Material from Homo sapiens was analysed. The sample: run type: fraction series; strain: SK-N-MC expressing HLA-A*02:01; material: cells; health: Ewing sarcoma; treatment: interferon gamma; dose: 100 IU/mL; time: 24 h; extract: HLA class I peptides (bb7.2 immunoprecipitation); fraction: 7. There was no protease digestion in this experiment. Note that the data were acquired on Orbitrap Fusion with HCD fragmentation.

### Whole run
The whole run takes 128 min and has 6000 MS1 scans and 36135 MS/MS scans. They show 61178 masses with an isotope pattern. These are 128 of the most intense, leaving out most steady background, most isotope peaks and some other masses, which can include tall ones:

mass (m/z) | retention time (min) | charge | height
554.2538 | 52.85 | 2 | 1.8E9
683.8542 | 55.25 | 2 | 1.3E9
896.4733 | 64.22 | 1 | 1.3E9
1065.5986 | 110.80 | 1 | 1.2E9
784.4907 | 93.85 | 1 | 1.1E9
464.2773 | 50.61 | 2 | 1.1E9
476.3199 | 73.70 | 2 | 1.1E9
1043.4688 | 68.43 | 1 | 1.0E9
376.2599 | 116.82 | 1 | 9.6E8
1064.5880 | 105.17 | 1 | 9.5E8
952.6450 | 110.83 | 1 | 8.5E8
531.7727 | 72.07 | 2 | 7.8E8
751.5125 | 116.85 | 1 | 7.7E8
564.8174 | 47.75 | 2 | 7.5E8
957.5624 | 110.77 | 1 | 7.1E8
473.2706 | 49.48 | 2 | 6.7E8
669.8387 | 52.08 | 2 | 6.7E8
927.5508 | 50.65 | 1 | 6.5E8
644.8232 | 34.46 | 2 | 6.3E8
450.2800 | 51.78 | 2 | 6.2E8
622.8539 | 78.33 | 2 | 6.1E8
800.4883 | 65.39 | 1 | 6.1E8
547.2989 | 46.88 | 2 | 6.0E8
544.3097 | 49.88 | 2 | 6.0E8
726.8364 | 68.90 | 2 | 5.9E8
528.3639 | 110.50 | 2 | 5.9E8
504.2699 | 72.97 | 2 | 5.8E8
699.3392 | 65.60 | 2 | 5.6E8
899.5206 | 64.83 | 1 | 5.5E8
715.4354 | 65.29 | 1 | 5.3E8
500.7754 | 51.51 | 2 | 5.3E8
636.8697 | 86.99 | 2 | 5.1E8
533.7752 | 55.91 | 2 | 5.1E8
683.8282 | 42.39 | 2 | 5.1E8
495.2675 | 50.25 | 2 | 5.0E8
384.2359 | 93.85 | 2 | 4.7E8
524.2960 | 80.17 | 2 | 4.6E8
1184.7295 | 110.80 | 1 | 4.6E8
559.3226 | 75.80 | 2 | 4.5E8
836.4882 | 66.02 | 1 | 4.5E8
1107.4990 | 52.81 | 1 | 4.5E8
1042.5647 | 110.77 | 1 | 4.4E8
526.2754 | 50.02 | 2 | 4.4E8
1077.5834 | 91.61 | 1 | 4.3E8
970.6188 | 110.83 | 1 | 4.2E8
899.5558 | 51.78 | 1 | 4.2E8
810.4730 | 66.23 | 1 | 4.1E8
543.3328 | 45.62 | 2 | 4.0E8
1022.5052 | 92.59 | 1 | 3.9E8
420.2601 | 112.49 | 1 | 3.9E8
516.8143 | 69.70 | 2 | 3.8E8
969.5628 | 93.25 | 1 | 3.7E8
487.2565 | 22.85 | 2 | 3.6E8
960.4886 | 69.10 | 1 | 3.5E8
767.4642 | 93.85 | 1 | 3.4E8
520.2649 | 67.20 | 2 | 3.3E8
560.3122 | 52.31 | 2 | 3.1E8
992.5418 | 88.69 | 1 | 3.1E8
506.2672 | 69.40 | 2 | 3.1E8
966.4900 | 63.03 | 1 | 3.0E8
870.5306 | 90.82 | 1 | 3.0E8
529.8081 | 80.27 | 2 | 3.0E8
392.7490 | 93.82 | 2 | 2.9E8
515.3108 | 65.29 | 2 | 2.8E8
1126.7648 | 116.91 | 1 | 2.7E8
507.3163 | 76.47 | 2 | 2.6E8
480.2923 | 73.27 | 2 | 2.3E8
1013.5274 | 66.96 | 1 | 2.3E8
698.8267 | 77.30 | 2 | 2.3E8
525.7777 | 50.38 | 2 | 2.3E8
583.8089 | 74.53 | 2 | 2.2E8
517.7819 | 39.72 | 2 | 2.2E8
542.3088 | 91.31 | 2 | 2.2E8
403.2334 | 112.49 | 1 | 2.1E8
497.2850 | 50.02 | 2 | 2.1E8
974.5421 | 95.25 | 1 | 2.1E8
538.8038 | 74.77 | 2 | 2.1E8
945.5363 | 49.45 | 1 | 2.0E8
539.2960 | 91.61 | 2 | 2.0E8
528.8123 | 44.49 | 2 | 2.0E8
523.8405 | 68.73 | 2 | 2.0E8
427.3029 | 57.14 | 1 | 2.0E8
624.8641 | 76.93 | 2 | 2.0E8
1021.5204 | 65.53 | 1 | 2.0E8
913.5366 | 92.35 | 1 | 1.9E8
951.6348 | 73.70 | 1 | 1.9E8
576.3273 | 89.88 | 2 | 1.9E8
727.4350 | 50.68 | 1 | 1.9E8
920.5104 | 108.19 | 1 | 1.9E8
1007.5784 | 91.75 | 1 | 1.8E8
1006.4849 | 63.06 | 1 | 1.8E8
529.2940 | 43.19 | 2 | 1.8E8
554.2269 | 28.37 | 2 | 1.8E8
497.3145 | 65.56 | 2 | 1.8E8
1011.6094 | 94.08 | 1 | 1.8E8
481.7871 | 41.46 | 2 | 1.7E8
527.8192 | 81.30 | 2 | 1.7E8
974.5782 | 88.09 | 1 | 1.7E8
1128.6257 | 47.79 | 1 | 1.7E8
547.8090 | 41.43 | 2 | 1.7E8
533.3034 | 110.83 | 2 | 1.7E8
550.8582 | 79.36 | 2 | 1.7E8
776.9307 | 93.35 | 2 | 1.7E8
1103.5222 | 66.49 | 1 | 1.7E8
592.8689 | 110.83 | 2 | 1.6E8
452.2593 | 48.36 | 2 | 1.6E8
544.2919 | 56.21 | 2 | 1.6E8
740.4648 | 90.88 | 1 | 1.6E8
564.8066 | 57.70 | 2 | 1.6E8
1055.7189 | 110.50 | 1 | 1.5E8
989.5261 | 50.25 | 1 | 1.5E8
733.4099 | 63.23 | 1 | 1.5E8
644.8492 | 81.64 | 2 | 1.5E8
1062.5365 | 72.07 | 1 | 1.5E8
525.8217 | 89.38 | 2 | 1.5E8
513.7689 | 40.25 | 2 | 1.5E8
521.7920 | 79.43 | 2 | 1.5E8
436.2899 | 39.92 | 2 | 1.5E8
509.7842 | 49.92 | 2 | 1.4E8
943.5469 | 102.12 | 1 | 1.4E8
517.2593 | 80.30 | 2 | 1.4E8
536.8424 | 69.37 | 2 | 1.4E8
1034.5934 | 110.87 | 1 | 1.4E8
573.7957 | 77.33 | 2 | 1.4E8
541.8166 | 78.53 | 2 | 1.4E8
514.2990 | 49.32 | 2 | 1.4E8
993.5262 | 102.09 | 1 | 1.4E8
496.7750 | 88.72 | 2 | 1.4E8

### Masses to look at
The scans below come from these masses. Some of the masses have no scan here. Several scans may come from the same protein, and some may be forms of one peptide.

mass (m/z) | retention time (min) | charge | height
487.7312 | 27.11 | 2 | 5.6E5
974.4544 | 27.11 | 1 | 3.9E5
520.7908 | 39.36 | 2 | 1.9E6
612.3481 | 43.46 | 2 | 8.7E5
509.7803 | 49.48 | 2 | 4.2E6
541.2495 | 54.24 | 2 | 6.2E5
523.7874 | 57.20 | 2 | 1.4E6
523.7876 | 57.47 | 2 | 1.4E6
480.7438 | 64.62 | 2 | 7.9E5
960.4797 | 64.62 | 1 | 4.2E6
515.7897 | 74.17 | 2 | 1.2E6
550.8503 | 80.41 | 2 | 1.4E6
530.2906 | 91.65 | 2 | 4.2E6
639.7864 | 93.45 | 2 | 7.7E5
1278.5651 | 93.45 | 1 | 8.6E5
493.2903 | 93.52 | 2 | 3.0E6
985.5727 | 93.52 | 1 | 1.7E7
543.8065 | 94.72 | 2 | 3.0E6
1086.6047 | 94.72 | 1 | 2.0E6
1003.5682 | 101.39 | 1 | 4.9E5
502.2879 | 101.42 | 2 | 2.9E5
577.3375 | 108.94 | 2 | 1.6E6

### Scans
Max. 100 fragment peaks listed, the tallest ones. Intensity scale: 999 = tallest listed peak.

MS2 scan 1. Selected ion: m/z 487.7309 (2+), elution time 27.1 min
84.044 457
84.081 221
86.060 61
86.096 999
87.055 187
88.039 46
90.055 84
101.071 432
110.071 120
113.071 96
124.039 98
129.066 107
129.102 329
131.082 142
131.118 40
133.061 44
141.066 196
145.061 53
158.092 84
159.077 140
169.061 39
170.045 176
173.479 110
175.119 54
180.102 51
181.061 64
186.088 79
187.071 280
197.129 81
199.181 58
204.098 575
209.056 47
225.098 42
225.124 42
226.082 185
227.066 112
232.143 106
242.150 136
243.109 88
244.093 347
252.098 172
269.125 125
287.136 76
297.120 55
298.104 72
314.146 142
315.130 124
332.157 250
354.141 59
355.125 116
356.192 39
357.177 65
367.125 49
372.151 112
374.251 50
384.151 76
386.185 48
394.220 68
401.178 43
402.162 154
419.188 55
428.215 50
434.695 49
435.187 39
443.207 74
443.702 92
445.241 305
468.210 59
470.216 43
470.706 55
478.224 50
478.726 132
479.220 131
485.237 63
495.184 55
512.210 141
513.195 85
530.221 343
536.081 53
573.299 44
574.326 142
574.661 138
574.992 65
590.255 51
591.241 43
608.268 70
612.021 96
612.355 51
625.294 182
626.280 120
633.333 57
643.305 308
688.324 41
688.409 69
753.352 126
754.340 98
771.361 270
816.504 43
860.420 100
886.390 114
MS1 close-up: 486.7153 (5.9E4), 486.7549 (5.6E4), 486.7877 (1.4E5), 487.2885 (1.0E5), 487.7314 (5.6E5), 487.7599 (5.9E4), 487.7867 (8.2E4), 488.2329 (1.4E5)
Annotation: 90.055 -> y1 +A | 204.098 -> y2 +N | 332.157 -> y3 +Q | 445.241 -> y4 +I | 573.299 -> y5 +Q | 688.324 -> y6 +D | 159.077 -> b2 +GT | 287.136 -> b3 +Q | 402.162 -> b4 +D | 530.221 -> b5 +Q | 643.305 -> b6 +I | 771.361 -> b7 +Q | 186.088 -> y2-H2O | 187.071 -> y2-NH3 | 314.146 -> y3-H2O | 315.130 -> y3-NH3 | 428.215 -> y4-NH3 | 141.066 -> b2-H2O | 269.125 -> b3-H2O | 384.151 -> b4-H2O | 512.210 -> b5-H2O | 513.195 -> b5-NH3 | 625.294 -> b6-H2O | 626.280 -> b6-NH3 | 753.352 -> b7-H2O | 754.340 -> b7-NH3 | 131.082 -> a2 | 478.726 -> precursor-H2O++ | 479.220 -> precursor-NH3++ | 242.150 -> QI internal | 243.109 -> QN internal | 244.093 -> QD internal | 356.192 -> IQN internal | 357.177 -> DQI internal | 372.151 -> QDQ internal | 485.237 -> QDQI internal | 84.044 -> imm(Q-NH3) | 86.096 -> imm(L/I) | 87.055 -> imm(N) | 88.039 -> imm(D) | 101.071 -> imm(Q)
Best hit: GTQDQIQNA (confidence 0.99)
Protein: Heterogeneous nuclear ribonucleoprotein K (HNRNPK, P61978)

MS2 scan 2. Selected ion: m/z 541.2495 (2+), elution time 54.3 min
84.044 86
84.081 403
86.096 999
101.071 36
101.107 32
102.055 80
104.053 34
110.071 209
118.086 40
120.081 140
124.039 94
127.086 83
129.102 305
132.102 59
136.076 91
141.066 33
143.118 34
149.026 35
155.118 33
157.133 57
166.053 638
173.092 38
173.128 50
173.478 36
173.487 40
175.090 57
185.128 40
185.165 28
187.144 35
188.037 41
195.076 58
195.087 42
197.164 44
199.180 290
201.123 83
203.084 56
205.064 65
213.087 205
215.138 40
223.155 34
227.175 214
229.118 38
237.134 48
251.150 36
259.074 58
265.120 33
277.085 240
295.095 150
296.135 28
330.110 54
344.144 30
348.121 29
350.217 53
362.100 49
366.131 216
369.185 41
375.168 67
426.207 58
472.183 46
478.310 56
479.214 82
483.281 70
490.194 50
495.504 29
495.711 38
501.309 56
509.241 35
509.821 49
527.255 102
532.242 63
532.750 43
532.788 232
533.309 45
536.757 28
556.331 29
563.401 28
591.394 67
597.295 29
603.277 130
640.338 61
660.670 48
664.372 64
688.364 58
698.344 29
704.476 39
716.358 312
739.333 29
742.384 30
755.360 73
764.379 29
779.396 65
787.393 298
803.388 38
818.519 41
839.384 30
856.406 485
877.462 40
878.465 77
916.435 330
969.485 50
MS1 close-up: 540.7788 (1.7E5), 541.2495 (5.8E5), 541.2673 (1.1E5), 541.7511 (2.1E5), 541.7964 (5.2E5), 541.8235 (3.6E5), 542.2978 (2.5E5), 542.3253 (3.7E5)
Annotation: 166.053 -> y1 +M(ox) | 295.095 -> y2 +E | 366.131 -> y3 +A | 479.214 -> y4 +L | 375.168 -> b3 +KMD | 490.194 -> b4 +D | 603.277 -> b5 +L | 716.358 -> b6 +L | 787.393 -> b7 +A | 916.435 -> b8 +E | 277.085 -> y2-H2O | 348.121 -> y3-H2O | 472.183 -> b4-H2O | 698.344 -> b6-H2O | 101.107 -> a1 | 688.364 -> a6 | 532.242 -> precursor-H2O++ | 344.144 -> DDL internal | 362.100 -> MDD internal | 84.044 -> imm(E-H2O) | 84.081 -> imm(K-NH3) | 86.096 -> imm(L/I) | 102.055 -> imm(E) | 104.053 -> imm(M)
Best hit: KMDDLLAEM(ox) (confidence 0.99)
Protein: Peroxisomal targeting signal 1 receptor (PEX5, P50542)
Probably co-isolated: ILTDITGHNV [z=2] - 118.086 -> y1 | 227.175 -> b2 | 369.185 -> y3 | 426.207 -> y4 | 527.255 -> y5 | 556.331 -> b5 | 640.338 -> y6 | 755.360 -> y7 | 856.406 -> y8

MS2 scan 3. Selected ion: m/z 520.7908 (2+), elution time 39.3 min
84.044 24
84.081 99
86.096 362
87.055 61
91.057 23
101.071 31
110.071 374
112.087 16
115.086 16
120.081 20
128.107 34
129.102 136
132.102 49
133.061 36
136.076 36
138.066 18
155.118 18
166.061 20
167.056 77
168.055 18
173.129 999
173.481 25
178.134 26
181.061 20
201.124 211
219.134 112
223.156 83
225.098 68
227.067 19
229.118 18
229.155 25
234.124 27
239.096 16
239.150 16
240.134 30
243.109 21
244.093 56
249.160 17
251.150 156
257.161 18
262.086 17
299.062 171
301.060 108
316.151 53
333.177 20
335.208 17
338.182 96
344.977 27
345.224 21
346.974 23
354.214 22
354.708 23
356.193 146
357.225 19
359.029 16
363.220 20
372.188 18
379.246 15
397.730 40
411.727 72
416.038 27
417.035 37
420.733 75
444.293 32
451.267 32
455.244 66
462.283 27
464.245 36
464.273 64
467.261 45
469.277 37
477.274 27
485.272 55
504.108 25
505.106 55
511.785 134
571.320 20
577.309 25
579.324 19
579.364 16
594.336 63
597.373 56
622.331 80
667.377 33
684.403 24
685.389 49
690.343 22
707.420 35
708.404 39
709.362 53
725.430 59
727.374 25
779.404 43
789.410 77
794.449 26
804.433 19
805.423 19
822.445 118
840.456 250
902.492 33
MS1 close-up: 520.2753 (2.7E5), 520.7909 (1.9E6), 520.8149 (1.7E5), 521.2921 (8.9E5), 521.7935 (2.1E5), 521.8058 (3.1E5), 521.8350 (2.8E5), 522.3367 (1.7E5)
Annotation: 132.102 -> y1 +I | 219.134 -> y2 +S | 356.193 -> y3 +H | 469.277 -> y4 +L | 597.373 -> y5 +K | 725.430 -> y6 +Q | 363.220 -> y6++ | 840.456 -> y7 +D | 420.733 -> y7++ | 477.274 -> y8++ +L | 201.124 -> b2 +SL | 316.151 -> b3 +D | 685.389 -> b6 +QKL | 822.445 -> b7 +H | 411.727 -> b7++ | 455.244 -> b8++ +S | 338.182 -> y3-H2O | 451.267 -> y4-H2O | 579.364 -> y5-H2O | 707.420 -> y6-H2O | 708.404 -> y6-NH3 | 354.214 -> y6-H2O++ | 354.708 -> y6-NH3++ | 667.377 -> b6-H2O | 804.433 -> b7-H2O | 805.423 -> b7-NH3 | 173.129 -> a2 | 794.449 -> a7 | 511.785 -> precursor-H2O++ | 223.156 -> LH-CO internal | 225.098 -> HS internal | 229.118 -> LD internal | 244.093 -> DQ internal | 251.150 -> LH internal | 257.161 -> QK internal | 372.188 -> DQK internal | 379.246 -> KLH internal | 485.272 -> LDQK internal | 84.044 -> imm(Q-NH3) | 84.081 -> imm(K-NH3) | 86.096 -> imm(L/I) | 101.071 -> imm(Q) | 110.071 -> imm(H)
Best hit: SLDQKLHSI (confidence 0.99)
Protein: Arylsulfatase K (ARSK, Q6UWY0)

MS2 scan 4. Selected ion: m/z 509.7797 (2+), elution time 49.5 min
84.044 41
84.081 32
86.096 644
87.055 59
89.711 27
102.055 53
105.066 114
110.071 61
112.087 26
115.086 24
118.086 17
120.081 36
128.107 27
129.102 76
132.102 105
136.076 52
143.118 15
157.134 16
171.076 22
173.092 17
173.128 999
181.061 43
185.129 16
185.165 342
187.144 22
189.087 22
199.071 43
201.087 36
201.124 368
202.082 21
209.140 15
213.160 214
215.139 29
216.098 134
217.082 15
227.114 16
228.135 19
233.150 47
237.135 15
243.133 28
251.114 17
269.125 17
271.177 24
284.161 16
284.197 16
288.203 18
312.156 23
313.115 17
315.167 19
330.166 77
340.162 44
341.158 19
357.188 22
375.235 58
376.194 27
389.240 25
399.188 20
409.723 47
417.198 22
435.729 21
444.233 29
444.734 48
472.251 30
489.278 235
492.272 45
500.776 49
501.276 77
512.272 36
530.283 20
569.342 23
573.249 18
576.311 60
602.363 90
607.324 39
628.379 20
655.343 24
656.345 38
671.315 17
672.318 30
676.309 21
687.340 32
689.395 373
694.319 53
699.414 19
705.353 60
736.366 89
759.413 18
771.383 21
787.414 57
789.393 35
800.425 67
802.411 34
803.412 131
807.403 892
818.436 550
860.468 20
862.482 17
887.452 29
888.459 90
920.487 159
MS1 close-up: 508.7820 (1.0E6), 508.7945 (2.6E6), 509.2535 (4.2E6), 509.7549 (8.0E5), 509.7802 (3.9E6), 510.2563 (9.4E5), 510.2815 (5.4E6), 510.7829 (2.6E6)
Annotation: 132.102 -> y1 +L | 288.203 -> y2 +R | 375.235 -> y3 +S | 489.278 -> y4 +N | 602.363 -> y5 +I | 689.395 -> y6 +S | 818.436 -> y7 +E | 409.723 -> y7++ | 201.124 -> b2 +SL | 330.166 -> b3 +E | 417.198 -> b4 +S | 530.283 -> b5 +I | 887.452 -> b8 +NSR | 444.233 -> b8++ | 271.177 -> y2-NH3 | 472.251 -> y4-NH3 | 800.425 -> y7-H2O | 312.156 -> b3-H2O | 399.188 -> b4-H2O | 512.272 -> b5-H2O | 173.128 -> a2 | 500.776 -> precursor-H2O++ | 189.087 -> ES-CO internal | 199.071 -> ES-H2O internal | 202.082 -> NS internal | 215.139 -> LE-CO internal | 217.082 -> ES internal | 228.135 -> IN internal | 243.133 -> LE internal | 315.167 -> SIN internal | 84.044 -> imm(E-H2O) | 86.096 -> imm(L/I) | 87.055 -> imm(N) | 102.055 -> imm(E) | 112.087 -> imm(R-NH3)
Best hit: SLESINSRL (confidence 0.99)
Protein: Large ribosomal subunit protein eL30 (RPL30, P62888)
Probably co-isolated: VLAERMSTI [z=2] - 213.160 -> b2 | 233.150 -> y2 | 284.197 -> b3 | 569.342 -> b5 | 607.324 -> y5 | 736.366 -> y6 | 787.414 -> b7 | 807.403 -> y7 | 888.459 -> b8 | 920.487 -> y8

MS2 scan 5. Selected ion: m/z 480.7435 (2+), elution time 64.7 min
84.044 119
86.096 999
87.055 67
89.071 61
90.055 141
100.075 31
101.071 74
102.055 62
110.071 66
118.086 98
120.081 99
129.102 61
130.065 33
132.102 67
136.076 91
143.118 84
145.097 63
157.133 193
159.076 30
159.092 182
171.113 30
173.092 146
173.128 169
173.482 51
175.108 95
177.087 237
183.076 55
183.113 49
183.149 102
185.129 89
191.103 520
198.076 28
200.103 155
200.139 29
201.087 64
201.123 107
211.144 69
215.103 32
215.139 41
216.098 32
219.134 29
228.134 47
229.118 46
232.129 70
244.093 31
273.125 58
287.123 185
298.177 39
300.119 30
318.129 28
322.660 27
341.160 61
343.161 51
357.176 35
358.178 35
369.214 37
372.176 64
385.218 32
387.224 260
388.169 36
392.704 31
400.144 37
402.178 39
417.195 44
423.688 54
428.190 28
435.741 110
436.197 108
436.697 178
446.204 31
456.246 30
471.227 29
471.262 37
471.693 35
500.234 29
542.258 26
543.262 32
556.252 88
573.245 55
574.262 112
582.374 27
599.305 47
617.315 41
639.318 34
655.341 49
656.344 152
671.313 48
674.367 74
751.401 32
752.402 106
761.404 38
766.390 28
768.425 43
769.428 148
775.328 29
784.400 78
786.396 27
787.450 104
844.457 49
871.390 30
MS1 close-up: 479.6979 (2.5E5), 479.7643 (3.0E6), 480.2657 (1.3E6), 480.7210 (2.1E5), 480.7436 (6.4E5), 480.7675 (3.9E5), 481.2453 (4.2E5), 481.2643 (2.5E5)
Annotation: 90.055 -> y1 +A | 177.087 -> y2 +S | 387.224 -> y4 +PL | 173.092 -> b2 +AT | 446.204 -> b4 +WS | 574.262 -> b5 +Q | 671.313 -> b6 +P | 784.400 -> b7 +L | 159.076 -> y2-H2O | 369.214 -> y4-H2O | 341.160 -> b3-H2O | 428.190 -> b4-H2O | 556.252 -> b5-H2O | 766.390 -> b7-H2O | 145.097 -> a2 | 298.177 -> PLS internal | 402.178 -> WSQ internal | 84.044 -> imm(Q-NH3) | 86.096 -> imm(L/I) | 101.071 -> imm(Q) | 159.092 -> imm(W)
Best hit: ATWSQPLSA (confidence 0.99)
Protein: DDB1- and CUL4-associated factor 1 (DCAF1, Q9Y4B6)

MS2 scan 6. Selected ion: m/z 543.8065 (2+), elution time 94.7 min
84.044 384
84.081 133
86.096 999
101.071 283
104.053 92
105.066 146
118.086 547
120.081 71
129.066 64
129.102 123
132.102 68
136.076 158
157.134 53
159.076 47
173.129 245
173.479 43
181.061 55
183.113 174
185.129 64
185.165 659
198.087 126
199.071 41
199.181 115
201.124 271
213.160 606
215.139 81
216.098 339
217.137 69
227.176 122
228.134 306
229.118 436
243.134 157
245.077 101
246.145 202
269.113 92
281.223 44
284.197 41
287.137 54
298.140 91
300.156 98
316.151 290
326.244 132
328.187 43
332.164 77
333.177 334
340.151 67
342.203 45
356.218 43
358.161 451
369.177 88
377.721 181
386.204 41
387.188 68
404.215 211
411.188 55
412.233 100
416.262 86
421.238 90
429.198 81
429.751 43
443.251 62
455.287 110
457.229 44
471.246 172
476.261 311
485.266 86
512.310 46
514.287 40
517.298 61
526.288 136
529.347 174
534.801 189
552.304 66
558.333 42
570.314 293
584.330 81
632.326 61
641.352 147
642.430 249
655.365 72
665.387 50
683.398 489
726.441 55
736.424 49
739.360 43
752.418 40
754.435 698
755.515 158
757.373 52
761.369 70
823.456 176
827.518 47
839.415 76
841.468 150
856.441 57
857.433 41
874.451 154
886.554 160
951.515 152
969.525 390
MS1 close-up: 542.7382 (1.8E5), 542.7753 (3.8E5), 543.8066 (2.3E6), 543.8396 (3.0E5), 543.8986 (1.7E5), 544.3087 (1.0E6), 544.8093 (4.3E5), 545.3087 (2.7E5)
Annotation: 118.086 -> y1 +V | 246.145 -> y2 +Q | 333.177 -> y3 +S | 404.215 -> y4 +A | 517.298 -> y5 +L | 632.326 -> y6 +D | 761.369 -> y7 +E | 874.451 -> y8 +L | 213.160 -> b2 +VL | 326.244 -> b3 +L | 455.287 -> b4 +E | 570.314 -> b5 +D | 683.398 -> b6 +L | 754.435 -> b7 +A | 841.468 -> b8 +S | 969.525 -> b9 +Q | 228.134 -> y2-H2O | 229.118 -> y2-NH3 | 316.151 -> y3-NH3 | 386.204 -> y4-H2O | 387.188 -> y4-NH3 | 856.441 -> y8-H2O | 857.433 -> y8-NH3 | 552.304 -> b5-H2O | 665.387 -> b6-H2O | 736.424 -> b7-H2O | 823.456 -> b8-H2O | 951.515 -> b9-H2O | 185.165 -> a2 | 726.441 -> a7 | 534.801 -> precursor-H2O++ | 157.134 -> LA-CO internal | 159.076 -> AS internal | 185.129 -> LA internal | 198.087 -> SQ-H2O internal | 199.181 -> LL-CO internal | 215.139 -> LE-CO internal | 216.098 -> SQ internal | 227.176 -> LL internal | 243.134 -> LE internal | 245.077 -> ED internal | 287.137 -> ASQ internal | 300.156 -> DLA internal | 340.151 -> LED-H2O internal | 356.218 -> LLE internal | 358.161 -> LED internal | 429.198 -> EDLA internal | 471.246 -> LLED internal | 84.044 -> imm(E-H2O) | 86.096 -> imm(L/I) | 101.071 -> imm(Q)
Best hit: VLLEDLASQV (confidence 0.99)
Protein: DDRGK domain-containing protein 1 (DDRGK1, Q96HY6)

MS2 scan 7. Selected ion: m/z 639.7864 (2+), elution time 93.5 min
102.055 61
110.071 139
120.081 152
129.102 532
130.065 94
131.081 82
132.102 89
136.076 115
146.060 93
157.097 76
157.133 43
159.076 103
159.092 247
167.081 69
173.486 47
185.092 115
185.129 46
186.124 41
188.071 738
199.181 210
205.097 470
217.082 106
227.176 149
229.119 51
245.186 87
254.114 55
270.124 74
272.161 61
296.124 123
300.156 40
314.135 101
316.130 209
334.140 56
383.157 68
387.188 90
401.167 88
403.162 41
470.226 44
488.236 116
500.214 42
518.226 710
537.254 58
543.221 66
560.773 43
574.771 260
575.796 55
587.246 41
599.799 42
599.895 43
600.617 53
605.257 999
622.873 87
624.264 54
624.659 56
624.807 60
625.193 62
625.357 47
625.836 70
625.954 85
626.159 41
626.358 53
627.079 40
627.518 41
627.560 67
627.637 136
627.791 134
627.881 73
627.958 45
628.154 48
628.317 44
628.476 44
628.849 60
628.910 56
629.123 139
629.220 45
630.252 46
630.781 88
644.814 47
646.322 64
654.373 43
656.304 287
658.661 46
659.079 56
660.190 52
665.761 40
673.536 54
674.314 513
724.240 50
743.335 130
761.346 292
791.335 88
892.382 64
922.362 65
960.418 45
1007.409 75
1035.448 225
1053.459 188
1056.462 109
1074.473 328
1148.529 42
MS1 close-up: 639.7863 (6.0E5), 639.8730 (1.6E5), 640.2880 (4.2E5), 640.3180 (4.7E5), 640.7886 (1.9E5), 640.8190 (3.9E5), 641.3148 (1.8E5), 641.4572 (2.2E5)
Annotation: 205.097 -> y1 +W | 334.140 -> y2 +E | 518.226 -> y4 +PS | 605.257 -> y5 +S | 791.335 -> y6 +W | 892.382 -> y7 +T | 1007.409 -> y8 +D | 159.076 -> b2 +SA | 272.161 -> b3 +I | 387.188 -> b4 +D | 488.236 -> b5 +T | 674.314 -> b6 +W | 761.346 -> b7 +S | 1074.473 -> b10 +PSE | 316.130 -> y2-H2O | 403.162 -> y3-H2O | 500.214 -> y4-H2O | 587.246 -> y5-H2O | 470.226 -> b5-H2O | 656.304 -> b6-H2O | 743.335 -> b7-H2O | 1056.462 -> b10-H2O | 131.081 -> a2 | 646.322 -> a6 | 630.781 -> precursor-H2O++ | 157.097 -> SP-CO internal | 157.133 -> AI-CO internal | 167.081 -> SP-H2O internal | 185.092 -> SP internal | 185.129 -> AI internal | 217.082 -> DT internal | 229.119 -> ID internal | 296.124 -> PSE-H2O internal | 300.156 -> AID internal | 314.135 -> PSE internal | 401.167 -> SPSE internal | 102.055 -> imm(E) | 159.092 -> imm(W)
Best hit: SAIDTWSPSEW (confidence 0.99)
Protein: Heterogeneous nuclear ribonucleoprotein K (HNRNPK, P61978)

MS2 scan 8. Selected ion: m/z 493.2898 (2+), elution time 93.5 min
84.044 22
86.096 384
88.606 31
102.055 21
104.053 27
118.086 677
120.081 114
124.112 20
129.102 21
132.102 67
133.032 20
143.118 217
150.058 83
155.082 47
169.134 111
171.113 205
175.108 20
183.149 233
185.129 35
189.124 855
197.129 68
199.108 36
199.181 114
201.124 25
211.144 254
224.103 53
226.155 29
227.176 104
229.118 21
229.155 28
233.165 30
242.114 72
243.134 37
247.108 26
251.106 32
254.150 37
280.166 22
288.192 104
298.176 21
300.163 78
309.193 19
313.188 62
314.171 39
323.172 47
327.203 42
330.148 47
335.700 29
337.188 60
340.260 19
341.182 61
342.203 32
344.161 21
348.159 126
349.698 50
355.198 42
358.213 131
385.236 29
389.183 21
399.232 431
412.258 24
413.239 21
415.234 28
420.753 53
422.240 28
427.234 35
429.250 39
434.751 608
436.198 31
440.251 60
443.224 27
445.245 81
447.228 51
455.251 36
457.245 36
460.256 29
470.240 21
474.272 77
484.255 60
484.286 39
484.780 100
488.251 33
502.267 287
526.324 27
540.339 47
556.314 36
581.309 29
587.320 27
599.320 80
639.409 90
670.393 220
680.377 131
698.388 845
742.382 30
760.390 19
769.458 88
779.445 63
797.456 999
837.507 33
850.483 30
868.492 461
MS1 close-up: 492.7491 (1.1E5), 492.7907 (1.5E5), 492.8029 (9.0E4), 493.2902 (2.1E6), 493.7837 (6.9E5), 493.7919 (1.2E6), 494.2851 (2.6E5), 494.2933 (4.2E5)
Annotation: 118.086 -> y1 +V | 189.124 -> y2 +A | 288.192 -> y3 +V | 211.144 -> b2 +PL | 358.213 -> b3 +F | 445.245 -> b4 +S | 502.267 -> b5 +G | 599.320 -> b6 +P | 698.388 -> b7 +V | 797.456 -> b8 +V | 868.492 -> b9 +A | 171.113 -> y2-H2O | 427.234 -> b4-H2O | 484.255 -> b5-H2O | 581.309 -> b6-H2O | 680.377 -> b7-H2O | 779.445 -> b8-H2O | 850.483 -> b9-H2O | 183.149 -> a2 | 474.272 -> a5 | 670.393 -> a7 | 769.458 -> a8 | 484.286 -> precursor-H2O++ | 484.780 -> precursor-NH3++ | 155.082 -> GP internal | 169.134 -> PV-CO internal | 197.129 -> PV internal | 224.103 -> SGP-H2O internal | 242.114 -> SGP internal | 254.150 -> GPV internal | 341.182 -> SGPV internal | 389.183 -> FSGP internal | 86.096 -> imm(L/I) | 120.081 -> imm(F)
Best hit: PLFSGPVVAV (confidence 0.99)
Protein: MAX gene-associated protein (MGA, Q8IWI9)
Probably co-isolated: ILLAEVPTM [z=2] - 150.058 -> y1 | 227.176 -> b2 | 251.106 -> y2 | 340.260 -> b3 | 348.159 -> y3 | 447.228 -> y4 | 540.339 -> b5 | 639.409 -> b6 | 760.390 -> y7 | 837.507 -> b8

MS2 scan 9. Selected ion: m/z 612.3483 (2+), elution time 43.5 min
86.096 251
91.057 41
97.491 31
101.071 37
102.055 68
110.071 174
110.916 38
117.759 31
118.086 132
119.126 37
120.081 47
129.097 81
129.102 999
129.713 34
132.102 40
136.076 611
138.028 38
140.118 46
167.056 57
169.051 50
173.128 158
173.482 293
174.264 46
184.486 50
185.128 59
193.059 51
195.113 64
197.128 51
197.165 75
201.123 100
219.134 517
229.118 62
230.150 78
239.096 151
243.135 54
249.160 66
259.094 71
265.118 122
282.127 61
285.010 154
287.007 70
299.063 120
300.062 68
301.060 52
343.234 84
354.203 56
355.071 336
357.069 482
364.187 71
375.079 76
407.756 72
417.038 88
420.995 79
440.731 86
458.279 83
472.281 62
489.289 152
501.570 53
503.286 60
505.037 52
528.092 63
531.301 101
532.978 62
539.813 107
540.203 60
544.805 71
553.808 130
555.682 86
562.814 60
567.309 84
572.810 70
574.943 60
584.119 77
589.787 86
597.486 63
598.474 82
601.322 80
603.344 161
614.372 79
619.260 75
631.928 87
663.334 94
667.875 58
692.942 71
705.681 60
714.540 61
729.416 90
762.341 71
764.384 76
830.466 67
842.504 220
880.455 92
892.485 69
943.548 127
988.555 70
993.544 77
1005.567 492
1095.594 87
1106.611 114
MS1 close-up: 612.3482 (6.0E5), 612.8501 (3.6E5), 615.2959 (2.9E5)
Annotation: 118.086 -> y1 +V | 219.134 -> y2 +T | 1095.594 -> y9 | 343.234 -> b3 +KLT | 729.416 -> b6 +KEE | 842.504 -> b7 +L | 1005.567 -> b8 +Y | 503.286 -> b8++ | 1106.611 -> b9 +T | 553.808 -> b9++ | 201.123 -> y2-H2O | 364.187 -> y3-H2O | 544.805 -> b9-H2O++ | 603.344 -> precursor-H2O++ | 472.281 -> LTKE internal | 86.096 -> imm(L/I) | 102.055 -> imm(E) | 136.076 -> imm(Y)
Best hit: KLTKEELYTV (confidence 0.95)
Protein: Synergin gamma (SYNRG, Q9UMZ2)

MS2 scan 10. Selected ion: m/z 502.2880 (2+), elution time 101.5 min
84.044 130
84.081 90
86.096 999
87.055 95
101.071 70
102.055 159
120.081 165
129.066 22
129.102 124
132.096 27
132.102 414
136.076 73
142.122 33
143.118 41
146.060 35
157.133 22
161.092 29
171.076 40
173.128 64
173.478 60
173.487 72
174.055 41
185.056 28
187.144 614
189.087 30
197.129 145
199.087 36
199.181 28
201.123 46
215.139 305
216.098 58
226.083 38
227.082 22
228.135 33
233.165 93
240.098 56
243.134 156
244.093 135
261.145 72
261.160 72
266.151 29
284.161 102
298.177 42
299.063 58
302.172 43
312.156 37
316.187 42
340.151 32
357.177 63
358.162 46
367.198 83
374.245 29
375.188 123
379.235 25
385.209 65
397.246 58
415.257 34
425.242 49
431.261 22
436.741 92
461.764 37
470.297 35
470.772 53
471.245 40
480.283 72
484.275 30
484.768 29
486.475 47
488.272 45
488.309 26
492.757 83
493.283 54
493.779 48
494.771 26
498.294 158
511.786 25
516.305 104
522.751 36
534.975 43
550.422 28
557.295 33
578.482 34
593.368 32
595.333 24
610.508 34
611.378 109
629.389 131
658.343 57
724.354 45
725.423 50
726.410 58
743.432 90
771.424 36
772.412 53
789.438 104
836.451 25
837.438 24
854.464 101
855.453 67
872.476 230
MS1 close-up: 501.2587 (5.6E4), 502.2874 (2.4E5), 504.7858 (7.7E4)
Annotation: 132.102 -> y1 +I | 261.145 -> y2 +E | 375.188 -> y3 +N | 488.272 -> y4 +L | 789.438 -> y7 +TSL | 215.139 -> b2 +TL | 316.187 -> b3 +T | 516.305 -> b5 +SL | 629.389 -> b6 +L | 743.432 -> b7 +N | 872.476 -> b8 +E | 243.134 -> y2-H2O | 357.177 -> y3-H2O | 358.162 -> y3-NH3 | 471.245 -> y4-NH3 | 771.424 -> y7-H2O | 772.412 -> y7-NH3 | 197.129 -> b2-H2O | 298.177 -> b3-H2O | 385.209 -> b4-H2O | 498.294 -> b5-H2O | 611.378 -> b6-H2O | 725.423 -> b7-H2O | 726.410 -> b7-NH3 | 854.464 -> b8-H2O | 855.453 -> b8-NH3 | 187.144 -> a2 | 488.309 -> a5 | 493.283 -> precursor-H2O++ | 493.779 -> precursor-NH3++ | 161.092 -> TS-CO internal | 171.076 -> TS-H2O internal | 173.128 -> SL-CO internal | 189.087 -> TS internal | 201.123 -> SL internal | 216.098 -> NE-CO internal | 226.083 -> NE-H2O internal | 228.135 -> LN internal | 244.093 -> NE internal | 284.161 -> LTS-H2O internal | 302.172 -> LTS internal | 415.257 -> LTSL internal | 84.044 -> imm(E-H2O) | 86.096 -> imm(L/I) | 87.055 -> imm(N) | 102.055 -> imm(E)
Best hit: TLTSLLNEI (confidence 0.99)
Protein: MAX gene-associated protein (MGA, Q8IWI9)

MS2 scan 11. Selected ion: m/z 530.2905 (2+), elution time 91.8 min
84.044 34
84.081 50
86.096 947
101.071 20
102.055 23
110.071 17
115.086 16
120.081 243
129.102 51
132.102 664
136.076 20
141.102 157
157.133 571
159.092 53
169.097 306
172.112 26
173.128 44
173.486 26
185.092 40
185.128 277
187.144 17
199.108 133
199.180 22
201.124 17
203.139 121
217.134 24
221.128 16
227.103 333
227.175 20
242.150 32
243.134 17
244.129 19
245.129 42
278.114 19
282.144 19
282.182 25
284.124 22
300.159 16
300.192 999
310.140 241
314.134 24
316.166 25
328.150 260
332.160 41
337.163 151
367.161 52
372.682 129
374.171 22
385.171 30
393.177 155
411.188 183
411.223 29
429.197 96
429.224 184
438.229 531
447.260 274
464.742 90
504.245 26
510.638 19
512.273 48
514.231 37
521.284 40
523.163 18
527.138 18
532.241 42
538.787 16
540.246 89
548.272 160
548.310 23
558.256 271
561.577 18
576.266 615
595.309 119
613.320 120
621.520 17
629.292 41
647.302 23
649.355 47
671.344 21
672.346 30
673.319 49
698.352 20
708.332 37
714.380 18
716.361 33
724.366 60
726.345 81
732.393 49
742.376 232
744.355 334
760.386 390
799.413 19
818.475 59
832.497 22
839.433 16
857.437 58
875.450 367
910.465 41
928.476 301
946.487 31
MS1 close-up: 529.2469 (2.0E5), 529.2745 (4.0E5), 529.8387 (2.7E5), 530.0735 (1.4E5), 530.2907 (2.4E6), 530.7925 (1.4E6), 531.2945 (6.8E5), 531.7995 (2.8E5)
Annotation: 132.102 -> y1 +L | 203.139 -> y2 +A | 300.192 -> y3 +P | 447.260 -> y4 +F | 548.310 -> y5 +T | 649.355 -> y6 +T | 875.450 -> y8 +PE | 185.128 -> b2 +AL | 282.182 -> b3 +P | 411.223 -> b4 +E | 512.273 -> b5 +T | 613.320 -> b6 +T | 760.386 -> b7 +F | 857.437 -> b8 +P | 928.476 -> b9 +A | 595.309 -> b6-H2O | 742.376 -> b7-H2O | 839.433 -> b8-H2O | 910.465 -> b9-H2O | 157.133 -> a2 | 732.393 -> a7 | 521.284 -> precursor-H2O++ | 141.102 -> PA-CO internal | 169.097 -> PA internal | 199.108 -> PE-CO internal | 217.134 -> FP-CO internal | 227.103 -> PE internal | 245.129 -> FP internal | 310.140 -> PET-H2O internal | 316.166 -> FPA internal | 328.150 -> PET internal | 429.197 -> PETT internal | 576.266 -> PETTF internal | 673.319 -> PETTFP internal | 84.044 -> imm(E-H2O) | 86.096 -> imm(L/I) | 102.055 -> imm(E) | 120.081 -> imm(F)
Best hit: ALPETTFPAL (confidence 0.99)
Protein: Synergin gamma (SYNRG, Q9UMZ2)

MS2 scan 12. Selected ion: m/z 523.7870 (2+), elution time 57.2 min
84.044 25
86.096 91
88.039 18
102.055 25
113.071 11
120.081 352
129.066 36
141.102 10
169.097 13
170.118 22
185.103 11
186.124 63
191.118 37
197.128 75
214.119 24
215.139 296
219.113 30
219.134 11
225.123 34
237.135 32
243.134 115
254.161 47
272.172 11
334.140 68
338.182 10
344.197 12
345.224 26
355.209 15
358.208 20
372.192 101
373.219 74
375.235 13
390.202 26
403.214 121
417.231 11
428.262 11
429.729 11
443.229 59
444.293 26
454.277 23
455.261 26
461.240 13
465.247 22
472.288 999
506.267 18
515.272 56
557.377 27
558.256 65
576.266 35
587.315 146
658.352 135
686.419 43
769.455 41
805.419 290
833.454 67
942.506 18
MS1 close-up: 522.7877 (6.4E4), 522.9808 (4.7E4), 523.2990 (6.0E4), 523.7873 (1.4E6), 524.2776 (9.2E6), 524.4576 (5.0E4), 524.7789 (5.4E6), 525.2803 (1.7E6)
Annotation: 345.224 -> y3 +RAV | 444.293 -> y4 +V | 557.377 -> y5 +L | 686.419 -> y6 +E | 833.454 -> y7 +M(ox) | 417.231 -> y7++ | 214.119 -> b2 +NV | 429.729 -> b7++ | 465.247 -> b8++ +A | 769.455 -> y7-CH4SO | 186.124 -> a2 | 515.272 -> precursor-NH3++ | 84.044 -> imm(E-H2O) | 86.096 -> imm(L/I) | 102.055 -> imm(E)
Best hit: NVM(ox)ELVRAV (confidence 0.90)
Protein: Protein-tyrosine kinase 2-beta (PTK2B, Q14289)
Probably co-isolated: EIFADPRTV [z=2] - 219.134 -> y2 | 243.134 -> b2 | 375.235 -> y3 | 390.202 -> b3 | 461.240 -> b4 | 472.288 -> y4 | 576.266 -> b5 | 587.315 -> y5 | 658.352 -> y6 | 805.419 -> y7

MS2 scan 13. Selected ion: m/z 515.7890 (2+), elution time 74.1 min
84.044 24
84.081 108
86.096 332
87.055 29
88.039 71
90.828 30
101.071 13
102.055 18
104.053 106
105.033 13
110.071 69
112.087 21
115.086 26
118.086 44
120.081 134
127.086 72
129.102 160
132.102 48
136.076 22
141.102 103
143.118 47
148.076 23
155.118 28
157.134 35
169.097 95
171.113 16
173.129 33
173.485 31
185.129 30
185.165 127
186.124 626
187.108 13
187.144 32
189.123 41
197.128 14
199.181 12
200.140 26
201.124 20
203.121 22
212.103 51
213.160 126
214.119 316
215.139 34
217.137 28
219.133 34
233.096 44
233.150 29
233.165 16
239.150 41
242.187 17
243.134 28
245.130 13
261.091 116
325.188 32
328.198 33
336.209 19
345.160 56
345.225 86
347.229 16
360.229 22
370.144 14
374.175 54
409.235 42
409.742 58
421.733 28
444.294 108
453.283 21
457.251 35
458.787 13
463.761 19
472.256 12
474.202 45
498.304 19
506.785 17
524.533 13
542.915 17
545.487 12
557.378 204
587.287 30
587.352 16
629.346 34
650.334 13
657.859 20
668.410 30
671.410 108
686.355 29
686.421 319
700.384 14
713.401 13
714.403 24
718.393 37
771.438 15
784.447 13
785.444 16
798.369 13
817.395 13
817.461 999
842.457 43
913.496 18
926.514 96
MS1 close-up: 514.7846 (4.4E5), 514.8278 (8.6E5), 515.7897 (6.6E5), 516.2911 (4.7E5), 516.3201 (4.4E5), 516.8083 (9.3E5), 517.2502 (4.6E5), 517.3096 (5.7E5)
Relative to scan 12, the neutral mass is about 16.00 Da lighter. Shared peaks include scan 12's b2, y3, y4, y5 and y6. Moved by the same mass, divided by the ion's charge: that scan's b7++ to 421.733, b8++ to 457.251, y7 to 817.461, y7++ to 409.235.
Annotation: 118.086 -> y1 +V | 189.123 -> y2 +A | 345.225 -> y3 +R | 444.294 -> y4 +V | 557.378 -> y5 +L | 686.421 -> y6 +E | 817.461 -> y7 +M | 409.235 -> y7++ | 214.119 -> b2 +NV | 345.160 -> b3 +M | 474.202 -> b4 +E | 587.287 -> b5 +L | 686.355 -> b6 +V | 842.457 -> b7 +R | 421.733 -> b7++ | 913.496 -> b8 +A | 457.251 -> b8++ | 171.113 -> y2-H2O | 328.198 -> y3-NH3 | 668.410 -> y6-H2O | 87.055 -> a1 | 186.124 -> a2 | 506.785 -> precursor-H2O++ | 185.165 -> LV-CO internal | 213.160 -> LV internal | 215.139 -> EL-CO internal | 233.096 -> ME-CO internal | 243.134 -> EL internal | 261.091 -> ME internal | 374.175 -> MEL internal | 498.304 -> ELVR internal | 84.044 -> imm(E-H2O) | 86.096 -> imm(L/I) | 102.055 -> imm(E) | 104.053 -> imm(M) | 112.087 -> imm(R-NH3)
Best hit: NVMELVRAV (confidence 0.99)
Protein: Protein-tyrosine kinase 2-beta (PTK2B, Q14289)

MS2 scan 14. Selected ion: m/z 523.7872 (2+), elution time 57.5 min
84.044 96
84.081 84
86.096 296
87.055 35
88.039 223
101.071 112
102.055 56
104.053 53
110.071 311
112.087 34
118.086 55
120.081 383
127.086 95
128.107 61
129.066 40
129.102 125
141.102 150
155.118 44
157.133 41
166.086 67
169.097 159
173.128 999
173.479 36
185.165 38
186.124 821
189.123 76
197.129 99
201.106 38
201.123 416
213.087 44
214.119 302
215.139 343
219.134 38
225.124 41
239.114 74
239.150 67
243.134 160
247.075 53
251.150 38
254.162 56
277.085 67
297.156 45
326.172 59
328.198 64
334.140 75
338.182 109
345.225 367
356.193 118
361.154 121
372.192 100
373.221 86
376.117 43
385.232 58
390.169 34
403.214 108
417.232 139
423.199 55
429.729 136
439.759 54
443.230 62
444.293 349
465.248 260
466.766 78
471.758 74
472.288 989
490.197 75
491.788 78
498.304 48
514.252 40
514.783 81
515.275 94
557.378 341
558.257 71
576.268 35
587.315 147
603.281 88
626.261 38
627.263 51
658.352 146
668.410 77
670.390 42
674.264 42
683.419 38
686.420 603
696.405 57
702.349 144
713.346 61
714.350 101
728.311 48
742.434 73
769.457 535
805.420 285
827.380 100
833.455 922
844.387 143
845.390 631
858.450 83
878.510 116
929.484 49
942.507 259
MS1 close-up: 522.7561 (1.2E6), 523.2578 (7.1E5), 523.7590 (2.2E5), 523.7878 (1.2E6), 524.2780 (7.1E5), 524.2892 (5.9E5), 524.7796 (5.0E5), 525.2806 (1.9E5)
The same precursor as scan 12 and at about the same time. Shared peaks include scan 12's b7++, b8++, y3, y4, y5, y6, y7 and y7++.
Annotation: 118.086 -> y1 +V | 189.123 -> y2 +A | 345.225 -> y3 +R | 444.293 -> y4 +V | 557.378 -> y5 +L | 686.420 -> y6 +E | 833.455 -> y7 +M(ox) | 417.232 -> y7++ | 466.766 -> y8++ +V | 214.119 -> b2 +NV | 361.154 -> b3 +M(ox) | 490.197 -> b4 +E | 603.281 -> b5 +L | 702.349 -> b6 +V | 858.450 -> b7 +R | 429.729 -> b7++ | 929.484 -> b8 +A | 465.248 -> b8++ | 328.198 -> y3-NH3 | 668.410 -> y6-H2O | 769.457 -> y7-CH4SO | 385.232 -> y7-CH4SO++ | 297.156 -> b3-CH4SO | 87.055 -> a1 | 186.124 -> a2 | 491.788 -> precursor-CH4SO++ | 514.783 -> precursor-H2O++ | 515.275 -> precursor-NH3++ | 390.169 -> M(ox)EL internal | 498.304 -> ELVR internal | 84.044 -> imm(E-H2O) | 86.096 -> imm(L/I) | 102.055 -> imm(E) | 104.053 -> imm(M) | 112.087 -> imm(R-NH3)
Best hit: NVM(ox)ELVRAV (confidence 0.99)
Protein: Protein-tyrosine kinase 2-beta (PTK2B, Q14289)
Probably co-isolated: EIFADPRTV [z=2] - 219.134 -> y2 | 243.134 -> b2 | 472.288 -> y4 | 576.268 -> b5 | 587.315 -> y5 | 658.352 -> y6 | 805.420 -> y7

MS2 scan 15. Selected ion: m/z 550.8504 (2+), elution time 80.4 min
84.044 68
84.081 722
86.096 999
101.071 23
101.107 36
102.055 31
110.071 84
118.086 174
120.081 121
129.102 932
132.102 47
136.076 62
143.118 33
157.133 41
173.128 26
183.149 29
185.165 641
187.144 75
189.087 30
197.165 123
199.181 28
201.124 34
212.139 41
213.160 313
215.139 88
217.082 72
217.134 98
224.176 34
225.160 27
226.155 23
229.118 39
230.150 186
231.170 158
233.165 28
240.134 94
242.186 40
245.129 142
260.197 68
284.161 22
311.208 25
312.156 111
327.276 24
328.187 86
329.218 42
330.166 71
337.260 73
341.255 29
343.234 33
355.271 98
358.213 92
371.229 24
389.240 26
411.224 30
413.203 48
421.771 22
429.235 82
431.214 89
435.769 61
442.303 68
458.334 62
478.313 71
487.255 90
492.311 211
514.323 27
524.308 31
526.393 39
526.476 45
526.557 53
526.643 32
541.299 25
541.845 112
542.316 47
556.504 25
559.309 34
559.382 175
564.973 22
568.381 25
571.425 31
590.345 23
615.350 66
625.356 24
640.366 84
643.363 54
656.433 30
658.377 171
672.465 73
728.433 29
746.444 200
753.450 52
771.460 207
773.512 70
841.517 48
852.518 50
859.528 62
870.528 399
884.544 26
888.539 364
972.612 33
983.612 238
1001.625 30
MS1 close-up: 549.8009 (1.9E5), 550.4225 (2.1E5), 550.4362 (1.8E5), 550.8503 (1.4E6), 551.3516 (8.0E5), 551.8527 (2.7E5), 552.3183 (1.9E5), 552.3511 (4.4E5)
Annotation: 118.086 -> y1 +V | 231.170 -> y2 +L | 458.334 -> y4 +KV | 559.382 -> y5 +T | 672.465 -> y6 +L | 773.512 -> y7 +T | 888.539 -> y8 +D | 1001.625 -> y9 +L | 213.160 -> b2 +VL | 328.187 -> b3 +D | 429.235 -> b4 +T | 542.316 -> b5 +L | 643.363 -> b6 +T | 771.460 -> b7 +K | 870.528 -> b8 +V | 435.769 -> b8++ | 983.612 -> b9 +L | 492.311 -> b9++ | 411.224 -> b4-H2O | 524.308 -> b5-H2O | 625.356 -> b6-H2O | 753.450 -> b7-H2O | 852.518 -> b8-H2O | 185.165 -> a2 | 514.323 -> a5 | 541.845 -> precursor-H2O++ | 187.144 -> TL-CO internal | 189.087 -> DT-CO internal | 201.124 -> LD-CO internal | 212.139 -> TK-H2O internal | 215.139 -> TL internal | 217.082 -> DT internal | 229.118 -> LD internal | 230.150 -> TK internal | 311.208 -> TKV-H2O internal | 312.156 -> LDT-H2O internal | 329.218 -> TKV internal | 330.166 -> LDT internal | 341.255 -> KVL internal | 343.234 -> LTK internal | 431.214 -> DTLT internal | 442.303 -> LTKV internal | 84.081 -> imm(K-NH3) | 86.096 -> imm(L/I) | 101.107 -> imm(K)
Best hit: VLDTLTKVLV (confidence 0.99)
Protein: c-Myc-binding protein (MYCBP, Q99417)
Probably co-isolated: KLIPFLEKL [z=2] - 132.102 -> y1 | 242.186 -> b2 | 260.197 -> y2 | 355.271 -> b3 | 389.240 -> y3 | 746.444 -> y6 | 841.517 -> b7 | 859.528 -> y7 | 972.612 -> y8

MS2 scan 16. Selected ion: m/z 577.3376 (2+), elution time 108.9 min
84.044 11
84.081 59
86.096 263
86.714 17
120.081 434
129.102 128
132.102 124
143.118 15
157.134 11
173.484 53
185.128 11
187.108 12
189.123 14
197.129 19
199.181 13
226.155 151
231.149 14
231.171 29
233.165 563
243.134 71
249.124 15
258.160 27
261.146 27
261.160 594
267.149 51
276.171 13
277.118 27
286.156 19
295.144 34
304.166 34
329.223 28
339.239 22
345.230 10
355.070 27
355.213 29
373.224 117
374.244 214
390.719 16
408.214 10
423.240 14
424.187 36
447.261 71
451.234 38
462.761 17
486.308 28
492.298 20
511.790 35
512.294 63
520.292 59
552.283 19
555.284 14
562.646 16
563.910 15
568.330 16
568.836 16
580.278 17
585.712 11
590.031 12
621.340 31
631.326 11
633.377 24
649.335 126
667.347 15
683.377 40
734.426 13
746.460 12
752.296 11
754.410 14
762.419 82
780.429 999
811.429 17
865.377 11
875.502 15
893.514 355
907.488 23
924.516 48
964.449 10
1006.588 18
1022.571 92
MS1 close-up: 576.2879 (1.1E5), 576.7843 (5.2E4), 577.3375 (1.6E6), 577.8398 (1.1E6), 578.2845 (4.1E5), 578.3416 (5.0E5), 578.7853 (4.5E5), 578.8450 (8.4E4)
Annotation: 132.102 -> y1 +L | 261.146 -> y2 +E | 408.214 -> y3 +F | 555.284 -> y4 +F | 683.377 -> y5 +K | 780.429 -> y6 +P | 390.719 -> y6++ | 261.160 -> b2 +FL | 374.244 -> b3 +I | 746.460 -> b6 +PKF | 1022.571 -> b8 +FE | 511.790 -> b8++ | 243.134 -> y2-H2O | 762.419 -> y6-H2O | 233.165 -> a2 | 568.330 -> precursor-H2O++ | 226.155 -> PK internal | 249.124 -> FE-CO internal | 267.149 -> FF-CO internal | 276.171 -> KF internal | 277.118 -> FE internal | 295.144 -> FF internal | 339.239 -> IPK internal | 373.224 -> PKF internal | 423.240 -> KFF internal | 424.187 -> FFE internal | 486.308 -> IPKF internal | 520.292 -> PKFF internal | 552.283 -> KFFE internal | 649.335 -> PKFFE internal | 84.044 -> imm(E-H2O) | 84.081 -> imm(K-NH3) | 86.096 -> imm(L/I) | 120.081 -> imm(F) | 568.836 -> precursor-H2O++ iso1
Best hit: FLIPKFFEL (confidence 0.99)
Protein: Putative serine/threonine-protein phosphatase 4 regulatory subunit 1-like (PPP4R1L, Q9P1A2)

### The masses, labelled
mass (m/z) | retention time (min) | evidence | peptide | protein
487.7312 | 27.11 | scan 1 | GTQDQIQNA | HNRNPK
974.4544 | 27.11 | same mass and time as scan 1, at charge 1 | GTQDQIQNA | HNRNPK
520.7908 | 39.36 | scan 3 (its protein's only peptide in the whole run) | SLDQKLHSI | ARSK (rests on one peptide)
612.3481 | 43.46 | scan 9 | KLTKEELYTV | SYNRG
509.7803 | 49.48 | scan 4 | SLESINSRL | RPL30
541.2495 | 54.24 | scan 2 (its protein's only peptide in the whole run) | KMDDLLAEM(ox) | PEX5 (rests on one peptide)
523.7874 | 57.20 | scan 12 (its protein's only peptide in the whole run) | NVM(ox)ELVRAV | PTK2B (rests on one peptide)
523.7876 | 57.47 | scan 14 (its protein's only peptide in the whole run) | NVM(ox)ELVRAV | PTK2B (rests on one peptide)
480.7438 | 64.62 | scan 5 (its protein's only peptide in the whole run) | ATWSQPLSA | DCAF1 (rests on one peptide)
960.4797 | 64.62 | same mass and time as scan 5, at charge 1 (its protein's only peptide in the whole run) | ATWSQPLSA | DCAF1 (rests on one peptide)
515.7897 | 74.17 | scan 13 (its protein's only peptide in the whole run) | NVMELVRAV | PTK2B (rests on one peptide)
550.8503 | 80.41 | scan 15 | VLDTLTKVLV | MYCBP
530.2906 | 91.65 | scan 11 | ALPETTFPAL | SYNRG
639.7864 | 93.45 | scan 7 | SAIDTWSPSEW | HNRNPK
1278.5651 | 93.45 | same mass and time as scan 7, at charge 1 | SAIDTWSPSEW | HNRNPK
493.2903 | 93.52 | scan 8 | PLFSGPVVAV | MGA
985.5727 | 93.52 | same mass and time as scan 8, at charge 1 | PLFSGPVVAV | MGA
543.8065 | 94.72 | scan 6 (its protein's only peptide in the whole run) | VLLEDLASQV | DDRGK1 (rests on one peptide)
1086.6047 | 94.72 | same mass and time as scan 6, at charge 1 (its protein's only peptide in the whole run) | VLLEDLASQV | DDRGK1 (rests on one peptide)
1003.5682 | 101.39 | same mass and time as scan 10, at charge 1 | TLTSLLNEI | MGA
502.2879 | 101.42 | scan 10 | TLTSLLNEI | MGA
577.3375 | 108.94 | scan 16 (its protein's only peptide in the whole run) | FLIPKFFEL | PPP4R1L (rests on one peptide)

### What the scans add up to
- Scans 1 and 7: 2 peptides of Heterogeneous nuclear ribonucleoprotein K (HNRNPK, P61978). These scans cover residues 347-357 and 439-447 of its 463 residues.
- Scans 8 and 10: 2 peptides of MAX gene-associated protein (MGA, Q8IWI9). These scans cover residues 2610-2619 and 2822-2830 of its 3065 residues.
- Scans 9 and 11: 2 peptides of Synergin gamma (SYNRG, Q9UMZ2). These scans cover residues 349-358 and 955-964 of its 1314 residues.